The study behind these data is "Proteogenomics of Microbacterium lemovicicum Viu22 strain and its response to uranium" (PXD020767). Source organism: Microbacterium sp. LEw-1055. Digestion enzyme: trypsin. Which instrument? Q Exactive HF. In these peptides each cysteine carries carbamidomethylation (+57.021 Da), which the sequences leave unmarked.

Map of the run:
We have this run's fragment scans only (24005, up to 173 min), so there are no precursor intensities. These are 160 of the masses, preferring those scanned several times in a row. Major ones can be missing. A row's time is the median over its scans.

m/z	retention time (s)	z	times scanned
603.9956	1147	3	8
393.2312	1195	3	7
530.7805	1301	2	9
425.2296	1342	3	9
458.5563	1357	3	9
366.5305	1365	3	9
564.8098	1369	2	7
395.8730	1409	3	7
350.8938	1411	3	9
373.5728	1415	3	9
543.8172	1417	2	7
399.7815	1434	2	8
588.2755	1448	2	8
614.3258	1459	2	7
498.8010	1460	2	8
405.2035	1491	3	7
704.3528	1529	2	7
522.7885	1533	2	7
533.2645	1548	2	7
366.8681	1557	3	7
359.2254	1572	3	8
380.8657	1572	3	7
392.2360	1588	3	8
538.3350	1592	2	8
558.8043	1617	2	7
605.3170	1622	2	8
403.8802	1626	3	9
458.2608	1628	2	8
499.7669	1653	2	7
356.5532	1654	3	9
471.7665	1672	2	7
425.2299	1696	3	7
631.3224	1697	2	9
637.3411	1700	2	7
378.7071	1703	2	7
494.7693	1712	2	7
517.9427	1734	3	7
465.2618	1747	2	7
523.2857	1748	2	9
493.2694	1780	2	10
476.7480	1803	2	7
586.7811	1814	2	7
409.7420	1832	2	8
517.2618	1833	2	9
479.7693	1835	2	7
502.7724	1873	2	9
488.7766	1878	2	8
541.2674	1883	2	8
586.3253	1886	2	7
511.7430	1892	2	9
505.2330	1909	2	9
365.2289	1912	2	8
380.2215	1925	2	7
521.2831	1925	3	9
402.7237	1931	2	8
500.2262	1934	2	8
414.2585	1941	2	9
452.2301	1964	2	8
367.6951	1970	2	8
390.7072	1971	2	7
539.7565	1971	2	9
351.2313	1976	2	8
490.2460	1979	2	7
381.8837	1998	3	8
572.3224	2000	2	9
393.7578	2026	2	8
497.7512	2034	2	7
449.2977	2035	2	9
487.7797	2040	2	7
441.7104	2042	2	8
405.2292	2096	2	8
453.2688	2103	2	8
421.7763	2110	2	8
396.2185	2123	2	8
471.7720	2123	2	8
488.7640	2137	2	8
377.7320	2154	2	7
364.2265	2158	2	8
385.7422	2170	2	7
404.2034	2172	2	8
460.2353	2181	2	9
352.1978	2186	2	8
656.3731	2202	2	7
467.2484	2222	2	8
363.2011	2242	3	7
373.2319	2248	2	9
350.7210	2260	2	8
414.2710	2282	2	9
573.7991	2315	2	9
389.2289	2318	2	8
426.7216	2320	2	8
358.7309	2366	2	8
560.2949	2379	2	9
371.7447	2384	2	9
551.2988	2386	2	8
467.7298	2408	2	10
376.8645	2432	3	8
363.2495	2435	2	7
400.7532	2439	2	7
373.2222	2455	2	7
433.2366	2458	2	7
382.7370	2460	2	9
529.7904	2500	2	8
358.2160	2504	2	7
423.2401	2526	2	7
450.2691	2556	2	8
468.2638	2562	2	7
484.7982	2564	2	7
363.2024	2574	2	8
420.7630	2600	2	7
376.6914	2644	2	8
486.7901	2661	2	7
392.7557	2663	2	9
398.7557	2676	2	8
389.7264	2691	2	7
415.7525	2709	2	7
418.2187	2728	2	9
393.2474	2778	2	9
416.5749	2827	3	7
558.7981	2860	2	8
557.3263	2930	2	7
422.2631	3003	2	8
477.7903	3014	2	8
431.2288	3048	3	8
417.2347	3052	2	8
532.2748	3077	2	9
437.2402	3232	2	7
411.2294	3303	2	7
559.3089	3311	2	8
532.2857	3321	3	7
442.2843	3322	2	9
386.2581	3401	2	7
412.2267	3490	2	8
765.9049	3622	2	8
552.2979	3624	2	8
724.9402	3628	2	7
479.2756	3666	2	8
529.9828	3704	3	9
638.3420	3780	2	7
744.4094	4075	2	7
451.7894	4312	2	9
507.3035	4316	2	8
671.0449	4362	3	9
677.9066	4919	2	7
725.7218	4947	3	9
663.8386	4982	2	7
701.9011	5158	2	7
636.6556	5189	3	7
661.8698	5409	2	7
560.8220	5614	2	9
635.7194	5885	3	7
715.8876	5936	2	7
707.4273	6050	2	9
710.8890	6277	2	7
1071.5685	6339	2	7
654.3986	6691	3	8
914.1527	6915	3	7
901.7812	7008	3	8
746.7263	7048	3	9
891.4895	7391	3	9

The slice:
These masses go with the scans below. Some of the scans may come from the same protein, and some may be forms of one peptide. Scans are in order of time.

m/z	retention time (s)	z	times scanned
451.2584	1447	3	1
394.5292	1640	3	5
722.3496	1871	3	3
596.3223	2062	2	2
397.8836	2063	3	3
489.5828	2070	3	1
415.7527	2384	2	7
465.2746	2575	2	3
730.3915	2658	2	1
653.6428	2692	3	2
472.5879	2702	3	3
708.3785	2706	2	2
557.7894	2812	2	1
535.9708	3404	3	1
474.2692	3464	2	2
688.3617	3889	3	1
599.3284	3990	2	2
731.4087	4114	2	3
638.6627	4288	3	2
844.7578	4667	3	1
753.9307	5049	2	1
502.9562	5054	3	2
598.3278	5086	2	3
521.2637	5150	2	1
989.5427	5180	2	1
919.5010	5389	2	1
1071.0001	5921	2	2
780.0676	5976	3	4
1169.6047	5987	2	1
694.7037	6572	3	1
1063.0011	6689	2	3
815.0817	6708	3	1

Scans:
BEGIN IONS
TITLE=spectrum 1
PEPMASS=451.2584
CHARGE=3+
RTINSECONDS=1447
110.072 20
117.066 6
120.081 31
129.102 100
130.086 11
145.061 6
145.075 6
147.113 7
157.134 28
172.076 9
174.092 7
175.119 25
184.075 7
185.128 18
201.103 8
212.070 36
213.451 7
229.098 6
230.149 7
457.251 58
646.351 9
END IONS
Best hit: unknown

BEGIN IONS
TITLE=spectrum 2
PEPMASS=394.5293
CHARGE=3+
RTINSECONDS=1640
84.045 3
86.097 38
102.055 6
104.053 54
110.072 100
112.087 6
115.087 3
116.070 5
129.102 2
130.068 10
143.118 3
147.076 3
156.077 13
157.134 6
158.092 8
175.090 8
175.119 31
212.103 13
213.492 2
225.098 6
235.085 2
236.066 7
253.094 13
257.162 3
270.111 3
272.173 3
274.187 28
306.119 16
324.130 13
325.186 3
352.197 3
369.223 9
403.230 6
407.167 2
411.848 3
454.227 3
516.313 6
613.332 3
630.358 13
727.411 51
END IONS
Best hit: MADHPNIEVR
P(correct): 0.99
What each peak is:
mz,ion
84.045,Imm-E-H2O
86.097,Imm-L/I
102.055,Imm-E
104.053,Imm-M
110.072,Imm-H
112.087,Imm-R-NH3
158.092,y1-NH3
175.090,a2
175.119,y1
212.103,int(PN)
225.098,int(DH-CO)
253.094,int(DH)
257.162,y2-NH3
274.187,y2
324.130,int(ADH)
325.186,int(PNI)
403.230,y3
454.227,int(PNIE)
516.313,y4
613.332,y5-NH3
630.358,y5
727.411,y6

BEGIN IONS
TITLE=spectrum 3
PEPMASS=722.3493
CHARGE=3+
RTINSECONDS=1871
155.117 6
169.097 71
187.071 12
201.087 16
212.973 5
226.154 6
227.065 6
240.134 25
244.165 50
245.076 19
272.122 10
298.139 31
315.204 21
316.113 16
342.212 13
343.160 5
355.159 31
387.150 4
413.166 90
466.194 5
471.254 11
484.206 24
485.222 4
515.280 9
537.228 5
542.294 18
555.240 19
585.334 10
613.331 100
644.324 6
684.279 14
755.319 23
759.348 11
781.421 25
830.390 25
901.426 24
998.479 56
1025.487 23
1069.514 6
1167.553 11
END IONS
Best hit: KAAAEAAPAEDAAPAADEAEAPK
P(correct): 0.99
What each peak is:
mz,ion
169.097,int(AP)
187.071,int(DA)
201.087,int(AE)
226.154,y2-H2O
227.065,int(ED-H2O)
240.134,int(AAP)
244.165,y2
245.076,int(ED)
272.122,int(AAE)
298.139,int(PAE)
315.204,y3
316.113,int(AED)
342.212,b4
343.160,int(AAAE)
355.159,int(DAAP)
387.150,int(AEDA)
413.166,int(PAED)
471.254,b5
484.206,int(PAEDA)
515.280,y5
542.294,b6
555.240,int(PAEDAA)
585.334,a7
613.331,b7
644.324,y6
759.348,y7
781.421,b9
830.390,y8
901.426,y9
998.479,y10
1025.487,b11
1069.514,y11
1167.553,b13

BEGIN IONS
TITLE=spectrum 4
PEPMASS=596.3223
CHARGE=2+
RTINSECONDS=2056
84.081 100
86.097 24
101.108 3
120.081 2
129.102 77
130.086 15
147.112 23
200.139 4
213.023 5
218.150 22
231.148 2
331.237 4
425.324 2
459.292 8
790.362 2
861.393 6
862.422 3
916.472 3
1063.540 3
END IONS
Best hit: KFDDQVGAIAK
P(correct): 0.99
What each peak is:
mz,ion
84.081,Imm-K-NH3
86.097,Imm-L/I
101.108,a1
120.081,Imm-F
129.102,y1-H2O
130.086,y1-NH3
147.112,y1
200.139,y2-H2O
218.150,y2
331.237,y3
459.292,y5
916.472,y9
1063.540,y10

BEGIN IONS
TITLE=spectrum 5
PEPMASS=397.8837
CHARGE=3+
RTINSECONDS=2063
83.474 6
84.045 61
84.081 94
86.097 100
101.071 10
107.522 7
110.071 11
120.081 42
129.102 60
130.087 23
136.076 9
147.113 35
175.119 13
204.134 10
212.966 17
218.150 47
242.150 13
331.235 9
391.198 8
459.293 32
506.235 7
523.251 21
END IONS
The same neutral mass as scan 4, at another charge and at about the same time. Shared peaks include that scan's y1, y2, y3 and y5.
Best hit: KFDDQVGAIAK
P(correct): 0.99
What each peak is:
mz,ion
84.045,Imm-Q-NH3
84.081,Imm-K-NH3
86.097,Imm-L/I
101.071,Imm-Q
120.081,Imm-F
129.102,y1-H2O
130.087,y1-NH3
147.113,y1
218.150,y2
242.150,int(GAI)
331.235,y3
391.198,b3
459.293,y5

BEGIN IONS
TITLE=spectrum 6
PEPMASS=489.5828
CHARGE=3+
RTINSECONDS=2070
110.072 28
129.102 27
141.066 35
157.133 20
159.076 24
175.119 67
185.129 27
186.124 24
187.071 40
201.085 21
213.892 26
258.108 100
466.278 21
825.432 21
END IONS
Best hit: ADAALAEGLNTHAGR
P(correct): 0.90
What each peak is:
mz,ion
110.072,Imm-H
157.133,int(AL-CO)
159.076,a2
175.119,y1
185.129,int(AL)
187.071,b2
201.085,int(AE)
258.108,b3
825.432,y8

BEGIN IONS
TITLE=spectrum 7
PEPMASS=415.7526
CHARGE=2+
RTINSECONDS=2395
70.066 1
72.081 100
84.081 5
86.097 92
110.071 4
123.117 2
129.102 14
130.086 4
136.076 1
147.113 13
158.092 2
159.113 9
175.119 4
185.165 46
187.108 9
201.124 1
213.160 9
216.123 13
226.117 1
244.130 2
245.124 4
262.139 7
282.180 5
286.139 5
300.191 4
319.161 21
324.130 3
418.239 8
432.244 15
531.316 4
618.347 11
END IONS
Best hit: VLSVIGDK
P(correct): 0.99
What each peak is:
mz,ion
72.081,Imm-V
84.081,Imm-K-NH3
86.097,Imm-L/I
129.102,y1-H2O
130.086,y1-NH3
147.113,y1
159.113,int(SV-CO)
185.165,a2
187.108,int(SV)
201.124,int(LS)
213.160,b2
244.130,y2-H2O
262.139,y2
282.180,b3-H2O
286.139,int(IGD)
300.191,b3
319.161,y3
432.244,y4
531.316,y5
618.347,y6

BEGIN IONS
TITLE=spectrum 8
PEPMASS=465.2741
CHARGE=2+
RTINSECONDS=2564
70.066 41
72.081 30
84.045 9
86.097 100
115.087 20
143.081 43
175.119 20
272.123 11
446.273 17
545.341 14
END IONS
Best hit: AAELVLTGR
P(correct): 0.99
What each peak is:
mz,ion
72.081,Imm-V
84.045,Imm-E-H2O
86.097,Imm-L/I
115.087,a2
143.081,b2
175.119,y1
272.123,b3
446.273,y4
545.341,y5

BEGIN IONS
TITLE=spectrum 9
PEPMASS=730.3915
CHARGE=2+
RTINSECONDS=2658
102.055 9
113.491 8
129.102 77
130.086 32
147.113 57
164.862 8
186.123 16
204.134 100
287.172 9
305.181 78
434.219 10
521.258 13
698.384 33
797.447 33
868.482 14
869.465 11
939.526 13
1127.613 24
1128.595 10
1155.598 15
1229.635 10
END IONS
Best hit: RGELIEVAASETGK
P(correct): 0.99
What each peak is:
mz,ion
102.055,Imm-E
129.102,y1-H2O
130.086,y1-NH3
147.113,y1
186.123,y2-H2O
204.134,y2
287.172,y3-H2O
305.181,y3
434.219,y4
521.258,y5
698.384,b6
797.447,b7
868.482,b8
939.526,b9
1155.598,b11
1229.635,y12-NH3

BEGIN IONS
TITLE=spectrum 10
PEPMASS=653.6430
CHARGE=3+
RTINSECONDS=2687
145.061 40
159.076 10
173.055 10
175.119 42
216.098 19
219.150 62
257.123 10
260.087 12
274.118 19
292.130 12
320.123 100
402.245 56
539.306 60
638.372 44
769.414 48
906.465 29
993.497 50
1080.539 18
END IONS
Best hit: GDFVSGASSASSHMVHGGIR
P(correct): 0.99
What each peak is:
mz,ion
145.061,a2
159.076,int(AS)
173.055,b2
175.119,y1
216.098,int(SGA)
292.130,a3
320.123,b3
402.245,y4
539.306,y5
638.372,y6
769.414,y7
906.465,y8
993.497,y9
1080.539,y10

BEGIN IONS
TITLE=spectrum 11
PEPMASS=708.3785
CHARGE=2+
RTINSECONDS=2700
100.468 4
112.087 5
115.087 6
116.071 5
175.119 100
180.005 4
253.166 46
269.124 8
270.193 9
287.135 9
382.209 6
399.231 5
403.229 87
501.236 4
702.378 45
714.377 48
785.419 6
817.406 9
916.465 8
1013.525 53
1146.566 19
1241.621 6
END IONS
Best hit: LRETVDALDVER
P(correct): 0.99
What each peak is:
mz,ion
112.087,Imm-R-NH3
175.119,y1
253.166,b2-NH3
270.193,b2
287.135,y2-NH3
382.209,b3-NH3
399.231,b3
403.229,y3
501.236,y4-NH3
702.378,y6
714.377,b6
785.419,b7
817.406,y7
916.465,y8
1013.525,b9
1146.566,y10
1241.621,b11

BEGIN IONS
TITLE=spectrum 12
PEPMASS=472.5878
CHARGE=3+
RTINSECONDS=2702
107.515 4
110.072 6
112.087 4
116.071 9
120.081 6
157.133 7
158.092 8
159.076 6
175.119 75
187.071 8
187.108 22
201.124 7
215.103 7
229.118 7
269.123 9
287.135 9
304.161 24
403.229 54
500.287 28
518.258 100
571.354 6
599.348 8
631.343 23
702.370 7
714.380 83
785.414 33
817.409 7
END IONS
The same neutral mass as scan 11, in a different charge state and at about the same time. Shared peaks include that scan's b6, b7, y1, y3, y6 and y7.
Best hit: LRETVDALDVER
P(correct): 0.99
What each peak is:
mz,ion
112.087,Imm-R-NH3
158.092,y1-NH3
159.076,int(DA-CO)
175.119,y1
187.071,int(DA)
187.108,int(VD-CO)
201.124,int(TV)
215.103,int(VD)
229.118,int(LD)
287.135,y2-NH3
304.161,y2
403.229,y3
500.287,b4
518.258,y4
571.354,a5
599.348,b5
631.343,y5
702.370,y6
714.380,b6
785.414,b7
817.409,y7

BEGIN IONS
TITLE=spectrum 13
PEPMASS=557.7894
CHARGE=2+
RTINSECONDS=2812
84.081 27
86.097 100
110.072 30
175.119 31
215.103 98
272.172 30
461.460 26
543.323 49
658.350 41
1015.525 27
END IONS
Best hit: VDELDSPALR
P(correct): 0.99
What each peak is:
mz,ion
86.097,Imm-L/I
175.119,y1
215.103,b2
272.172,y5^2
543.323,y5
658.350,y6
1015.525,y9

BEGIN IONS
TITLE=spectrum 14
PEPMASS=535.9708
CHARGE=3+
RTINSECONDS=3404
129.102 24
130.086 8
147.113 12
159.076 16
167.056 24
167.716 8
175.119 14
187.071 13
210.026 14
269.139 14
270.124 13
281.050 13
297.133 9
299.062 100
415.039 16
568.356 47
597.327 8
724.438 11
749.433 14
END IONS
Best hit: DAPEGSILVGVPAKPR
P(correct): 0.90
What each peak is:
mz,ion
159.076,a2
175.119,y1
187.071,b2
568.356,y5
597.327,int(PEGSIL)
724.438,y7

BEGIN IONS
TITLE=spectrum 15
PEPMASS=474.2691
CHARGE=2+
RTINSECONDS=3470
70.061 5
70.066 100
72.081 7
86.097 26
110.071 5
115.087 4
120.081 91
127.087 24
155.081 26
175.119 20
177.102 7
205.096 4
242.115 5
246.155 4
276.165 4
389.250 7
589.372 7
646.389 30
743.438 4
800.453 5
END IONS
Best hit: FGPGSLITR
P(correct): 0.99
What each peak is:
mz,ion
70.066,Imm-P
86.097,Imm-L/I
120.081,Imm-F
127.087,int(GP-CO)
155.081,int(GP)
175.119,y1
177.102,a2
205.096,b2
242.115,int(PGS)
276.165,y2
389.250,y3
589.372,y5
646.389,y6
743.438,y7
800.453,y8

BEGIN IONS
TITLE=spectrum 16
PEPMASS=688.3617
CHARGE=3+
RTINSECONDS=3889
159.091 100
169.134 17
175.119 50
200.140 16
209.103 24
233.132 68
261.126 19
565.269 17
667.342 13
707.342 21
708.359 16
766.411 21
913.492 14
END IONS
Best hit: HANEIAAVTNQFVNSYKR selected as M+1
P(correct): 0.85
Also possible: another sequence or form, probability 0.15
What each peak is:
mz,ion
175.119,y1
209.103,b2
565.269,b5
667.342,y5
707.342,b7
766.411,y6
913.492,y7

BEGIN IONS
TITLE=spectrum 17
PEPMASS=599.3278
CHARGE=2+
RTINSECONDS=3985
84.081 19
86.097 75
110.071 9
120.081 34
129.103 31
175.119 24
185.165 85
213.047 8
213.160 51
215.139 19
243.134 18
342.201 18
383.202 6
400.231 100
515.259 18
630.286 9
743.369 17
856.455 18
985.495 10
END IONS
Best hit: VLELLDDPQR
P(correct): 0.99
What each peak is:
mz,ion
86.097,Imm-L/I
175.119,y1
185.165,a2
213.160,b2
215.139,int(LE-CO)
243.134,int(LE)
342.201,b3
383.202,y3-NH3
400.231,y3
515.259,y4
630.286,y5
743.369,y6
856.455,y7
985.495,y8

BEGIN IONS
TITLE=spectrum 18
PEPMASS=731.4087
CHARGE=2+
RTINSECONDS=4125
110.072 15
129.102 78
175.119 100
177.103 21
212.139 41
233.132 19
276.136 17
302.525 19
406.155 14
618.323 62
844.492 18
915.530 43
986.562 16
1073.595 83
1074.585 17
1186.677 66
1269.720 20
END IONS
Best hit: KM[Oxidation]ISAALLGALSDR
P(correct): 0.99
What each peak is:
mz,ion
175.119,y1
212.139,b2-CH4SO
276.136,b2
618.323,b6
844.492,b8
915.530,y9
986.562,y10
1073.595,y11
1186.677,y12
1269.720,y13-CH4SO

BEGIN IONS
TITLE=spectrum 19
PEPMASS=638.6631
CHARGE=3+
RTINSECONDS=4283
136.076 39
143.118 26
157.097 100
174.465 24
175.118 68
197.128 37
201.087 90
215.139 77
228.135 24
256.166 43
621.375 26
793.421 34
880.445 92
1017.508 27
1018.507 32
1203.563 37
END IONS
Best hit: VGVAEIAADAHSGDVYALR
P(correct): 0.90
What each peak is:
mz,ion
136.076,Imm-Y
157.097,b2
175.118,y1
201.087,int(AE)
228.135,int(GVA)
256.166,b3
621.375,y5
793.421,y7
880.445,y8
1017.508,y9
1018.507,y9 M+1
1203.563,y11

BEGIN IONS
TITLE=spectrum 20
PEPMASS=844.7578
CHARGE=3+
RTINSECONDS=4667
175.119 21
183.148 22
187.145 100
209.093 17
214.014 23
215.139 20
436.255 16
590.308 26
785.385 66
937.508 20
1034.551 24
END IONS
Best hit: TIEPPLQAYDPGSEPPHLAACIR
P(correct): 0.60
Also possible: another sequence or form, probability 0.40
What each peak is:
mz,ion
175.119,y1
187.145,a2
215.139,b2
436.255,int(PPLQ)
590.308,y5
937.508,y8
1034.551,y9

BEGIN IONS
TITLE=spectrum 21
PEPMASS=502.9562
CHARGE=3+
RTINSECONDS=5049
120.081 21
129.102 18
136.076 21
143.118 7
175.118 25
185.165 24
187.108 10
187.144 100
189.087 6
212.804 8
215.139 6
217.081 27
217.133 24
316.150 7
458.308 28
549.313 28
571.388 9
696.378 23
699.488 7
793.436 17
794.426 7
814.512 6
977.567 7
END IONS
Best hit: TLTDVYDKIGLLR
P(correct): 0.99
What each peak is:
mz,ion
136.076,Imm-Y
175.118,y1
187.144,a2
189.087,int(TD-CO)
215.139,b2
217.081,int(TD)
316.150,int(TDV)
458.308,y4
571.388,y5
699.488,y6
814.512,y7
977.567,y8

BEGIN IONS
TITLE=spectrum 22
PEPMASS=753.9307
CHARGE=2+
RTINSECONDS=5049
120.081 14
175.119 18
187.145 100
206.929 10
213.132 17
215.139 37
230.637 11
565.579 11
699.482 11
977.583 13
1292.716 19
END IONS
The same neutral mass as scan 21, at another charge and at about the same time. Recurring here: that scan's b2, y1, y6 and y8.
Best hit: TLTDVYDKIGLLR
P(correct): 0.90
What each peak is:
mz,ion
175.119,y1
187.145,a2
215.139,b2
699.482,y6
977.583,y8
1292.716,y11

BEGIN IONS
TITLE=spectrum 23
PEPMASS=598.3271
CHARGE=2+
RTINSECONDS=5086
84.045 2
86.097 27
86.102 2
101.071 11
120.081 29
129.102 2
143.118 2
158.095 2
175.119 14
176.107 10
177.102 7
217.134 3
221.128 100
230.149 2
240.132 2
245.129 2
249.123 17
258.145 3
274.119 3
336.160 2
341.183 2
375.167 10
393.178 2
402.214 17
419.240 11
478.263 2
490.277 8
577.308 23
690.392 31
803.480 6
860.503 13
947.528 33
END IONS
Best hit: TFSGILSAPFR
P(correct): 0.99
What each peak is:
mz,ion
86.097,Imm-L/I
120.081,Imm-F
158.095,y1-NH3
175.119,y1
217.134,int(PF-CO)
221.128,a2
240.132,int(SGI-H2O)
245.129,int(PF)
249.123,b2
258.145,int(SGI)
336.160,b3
375.167,b4-H2O
393.178,b4
402.214,y3-NH3
419.240,y3
490.277,y4
577.308,y5
690.392,y6
803.480,y7
860.503,y8
947.528,y9

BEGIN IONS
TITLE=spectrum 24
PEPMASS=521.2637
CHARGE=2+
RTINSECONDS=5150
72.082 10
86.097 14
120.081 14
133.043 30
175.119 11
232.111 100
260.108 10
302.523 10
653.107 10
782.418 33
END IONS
Best hit: CVFELFAR
P(correct): 0.90
What each peak is:
mz,ion
72.082,Imm-V
86.097,Imm-L/I
120.081,Imm-F
133.043,a1
175.119,y1
232.111,a2
260.108,b2
782.418,y6

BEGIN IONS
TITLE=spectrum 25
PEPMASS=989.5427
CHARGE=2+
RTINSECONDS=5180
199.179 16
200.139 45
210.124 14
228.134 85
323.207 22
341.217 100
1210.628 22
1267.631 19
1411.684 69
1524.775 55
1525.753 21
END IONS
Best hit: QVIIIGSGPAGYTAAVYAAR
P(correct): 0.90
What each peak is:
mz,ion
200.139,a2
210.124,b2-H2O
228.134,b2
323.207,b3-H2O
341.217,b3
1210.628,y12
1267.631,y13
1411.684,y15
1524.775,y16

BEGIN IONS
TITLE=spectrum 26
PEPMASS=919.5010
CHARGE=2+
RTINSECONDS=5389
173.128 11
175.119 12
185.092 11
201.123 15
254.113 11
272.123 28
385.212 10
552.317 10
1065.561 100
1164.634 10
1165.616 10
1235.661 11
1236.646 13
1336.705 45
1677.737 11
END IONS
Best hit: TTSLVTAVPLSTDLYTR
P(correct): 0.90
What each peak is:
mz,ion
173.128,int(SL-CO)
175.119,y1
185.092,b2-H2O
201.123,int(SL)
272.123,b3-H2O
385.212,b4-H2O
552.317,y4
1065.561,y9
1164.634,y10
1235.661,y11
1336.705,y12

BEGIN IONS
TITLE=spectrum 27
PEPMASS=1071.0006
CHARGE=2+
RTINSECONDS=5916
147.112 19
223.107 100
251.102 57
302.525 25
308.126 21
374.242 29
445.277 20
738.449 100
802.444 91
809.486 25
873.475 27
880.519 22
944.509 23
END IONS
Best hit: SYGTFDDTFYAAPM[Oxidation]LANLK
P(correct): 0.90
What each peak is:
mz,ion
147.112,y1
223.107,a2
251.102,b2
308.126,b3
374.242,y3
445.277,y4
738.449,y7-CH4SO
802.444,y7
809.486,y8-CH4SO
873.475,y8
880.519,y9-CH4SO
944.509,y9

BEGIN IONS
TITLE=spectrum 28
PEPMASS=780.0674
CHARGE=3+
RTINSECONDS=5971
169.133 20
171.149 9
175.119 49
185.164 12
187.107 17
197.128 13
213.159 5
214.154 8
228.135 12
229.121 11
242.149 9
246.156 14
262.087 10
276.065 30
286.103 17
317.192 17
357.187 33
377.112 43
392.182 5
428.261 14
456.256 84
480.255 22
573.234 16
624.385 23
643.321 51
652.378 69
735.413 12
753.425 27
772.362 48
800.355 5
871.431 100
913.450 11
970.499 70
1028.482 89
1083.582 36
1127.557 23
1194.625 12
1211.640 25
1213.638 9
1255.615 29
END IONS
Best hit: RAEVPVTCDVQLVVEYYAAR
P(correct): 0.99
What each peak is:
mz,ion
169.133,int(VP-CO)
175.119,y1
185.164,int(LV-CO)
197.128,int(VP)
213.159,int(LV)
214.154,int(QL-CO)
228.135,int(VQ)
229.121,int(EV)
242.149,int(QL)
246.156,y2
262.087,int(TC)
276.065,int(CD)
317.192,y3
357.187,b3
377.112,int(TCD)
392.182,int(VEY)
428.261,a4
456.256,b4
480.255,y4
573.234,int(PVTCD)
624.385,a6
643.321,y5
652.378,b6
735.413,b7-H2O
753.425,b7
772.362,y6
871.431,y7
913.450,b8
970.499,y8
1028.482,b9
1083.582,y9
1127.557,b10
1194.625,y10-NH3
1211.640,y10
1255.615,b11

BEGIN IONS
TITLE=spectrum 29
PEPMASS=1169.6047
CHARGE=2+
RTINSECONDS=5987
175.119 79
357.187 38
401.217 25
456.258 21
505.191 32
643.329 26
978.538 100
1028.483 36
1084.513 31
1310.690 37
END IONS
The same neutral mass as scan 28, in a different charge state and at about the same time. Recurring here: that scan's b3, b4, b9, y1 and y5.
Best hit: RAEVPVTCDVQLVVEYYAAR
P(correct): 0.90
What each peak is:
mz,ion
175.119,y1
357.187,b3
456.258,b4
643.329,y5
1028.483,b9
1310.690,y11

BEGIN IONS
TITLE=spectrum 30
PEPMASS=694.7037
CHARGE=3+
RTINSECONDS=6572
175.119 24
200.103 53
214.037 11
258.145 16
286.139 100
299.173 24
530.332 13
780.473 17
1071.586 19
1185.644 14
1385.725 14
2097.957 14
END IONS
Best hit: DGLIAQVAENGAYLHELLR
P(correct): 0.90
What each peak is:
mz,ion
175.119,y1
200.103,int(AQ)
258.145,a3
286.139,b3
299.173,int(AQV)
530.332,y4
780.473,y6
1071.586,y9
1185.644,y10
1385.725,y12

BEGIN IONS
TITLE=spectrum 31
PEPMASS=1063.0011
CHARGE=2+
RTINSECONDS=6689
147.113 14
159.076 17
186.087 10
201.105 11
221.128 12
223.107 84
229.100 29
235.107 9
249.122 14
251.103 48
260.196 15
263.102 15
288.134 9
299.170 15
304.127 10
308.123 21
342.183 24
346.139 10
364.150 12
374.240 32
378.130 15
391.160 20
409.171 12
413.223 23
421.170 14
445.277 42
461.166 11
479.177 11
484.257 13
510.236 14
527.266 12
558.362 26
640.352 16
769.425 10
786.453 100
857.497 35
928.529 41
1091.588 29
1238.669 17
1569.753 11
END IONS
Relative to scan 27, the neutral mass is about 16.00 Da lighter. The peaks in common include that scan's b2, b3, y1, y3 and y4. Shifted by that mass: that scan's y7 to 786.453, y9 to 928.529.
Best hit: SYGTFDDTFYAAPMLANLK
P(correct): 0.99
What each peak is:
mz,ion
147.113,y1
159.076,int(GT)
186.087,int(AN)
201.105,int(PM-CO)
221.128,int(TF-CO)
223.107,a2
229.100,int(PM)
235.107,int(YA)
249.122,int(TF)
251.103,b2
260.196,y2
263.102,int(FD)
299.170,int(LAN)
308.123,b3
342.183,int(PML)
346.139,int(TFD-H2O)
364.150,int(TFD)
374.240,y3
378.130,int(FDD)
391.160,b4-H2O
409.171,b4
413.223,int(APML)
421.170,int(GTFD)
445.277,y4
479.177,int(TFDD)
527.266,int(PMLAN)
558.362,y5
640.352,int(PMLANL)
769.425,y7-NH3
786.453,y7
857.497,y8
928.529,y9
1091.588,y10
1238.669,y11
1569.753,y14

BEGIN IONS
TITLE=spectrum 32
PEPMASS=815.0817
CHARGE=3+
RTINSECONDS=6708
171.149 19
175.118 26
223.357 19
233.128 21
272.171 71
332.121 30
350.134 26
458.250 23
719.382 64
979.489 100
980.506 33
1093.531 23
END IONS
Best hit: VVDSFLLGAEGYVNPYGNYIPR
P(correct): 0.60
Also possible: another sequence or form, probability 0.40
What each peak is:
mz,ion
171.149,a2
175.118,y1
272.171,y2
332.121,int(DSF-H2O)
350.134,int(DSF)
719.382,y6
979.489,y8
1093.531,y9

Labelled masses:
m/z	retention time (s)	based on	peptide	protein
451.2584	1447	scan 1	not assigned	-
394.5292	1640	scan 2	MADHPNIEVR	-
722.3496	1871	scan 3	KAAAEAAPAEDAAPAADEAEAPK	-
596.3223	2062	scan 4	KFDDQVGAIAK	ispG
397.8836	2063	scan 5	KFDDQVGAIAK	ispG
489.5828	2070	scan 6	ADAALAEGLNTHAGR	-
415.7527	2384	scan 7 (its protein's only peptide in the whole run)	VLSVIGDK	rplQ (rests on one peptide)
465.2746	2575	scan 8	AAELVLTGR	Probable enoyl-CoA hydratase echA8 (A0A147EWR1)
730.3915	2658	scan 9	RGELIEVAASETGK	-
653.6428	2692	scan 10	GDFVSGASSASSHMVHGGIR	Glycerol-3-phosphate dehydrogenase (A0A4Y3QI47)
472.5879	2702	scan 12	LRETVDALDVER	-
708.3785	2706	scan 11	LRETVDALDVER	-
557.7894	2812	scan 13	VDELDSPALR	-
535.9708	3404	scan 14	DAPEGSILVGVPAKPR	-
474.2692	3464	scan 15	FGPGSLITR	-
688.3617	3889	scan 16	HANEIAAVTNQFVNSYKR selected as M+1	-
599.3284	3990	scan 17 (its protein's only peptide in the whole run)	VLELLDDPQR	tetrahydrofolate synthase (A0A147FBW2) (rests on one peptide)
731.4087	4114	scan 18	KM[Oxidation]ISAALLGALSDR	-
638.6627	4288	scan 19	VGVAEIAADAHSGDVYALR	-
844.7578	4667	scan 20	TIEPPLQAYDPGSEPPHLAACIR (uncertain)	-
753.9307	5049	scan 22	TLTDVYDKIGLLR	-
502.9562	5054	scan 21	TLTDVYDKIGLLR	-
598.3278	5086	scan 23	TFSGILSAPFR	Glycerol-3-phosphate dehydrogenase (A0A4Y3QI47)
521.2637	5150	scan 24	CVFELFAR	-
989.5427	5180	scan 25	QVIIIGSGPAGYTAAVYAAR	-
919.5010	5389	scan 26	TTSLVTAVPLSTDLYTR	-
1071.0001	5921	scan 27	SYGTFDDTFYAAPM[Oxidation]LANLK	-
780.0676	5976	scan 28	RAEVPVTCDVQLVVEYYAAR	rpsD
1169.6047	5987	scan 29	RAEVPVTCDVQLVVEYYAAR	rpsD
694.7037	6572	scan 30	DGLIAQVAENGAYLHELLR	-
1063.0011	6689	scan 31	SYGTFDDTFYAAPMLANLK	-
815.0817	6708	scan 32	VVDSFLLGAEGYVNPYGNYIPR (uncertain)	-

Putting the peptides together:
- Scans 10 and 23: 2 peptides of Glycerol-3-phosphate dehydrogenase (MTE01_05340, A0A4Y3QI47, Microbacterium testaceum). These scans cover residues 52-71 and 111-121 of its 572 residues.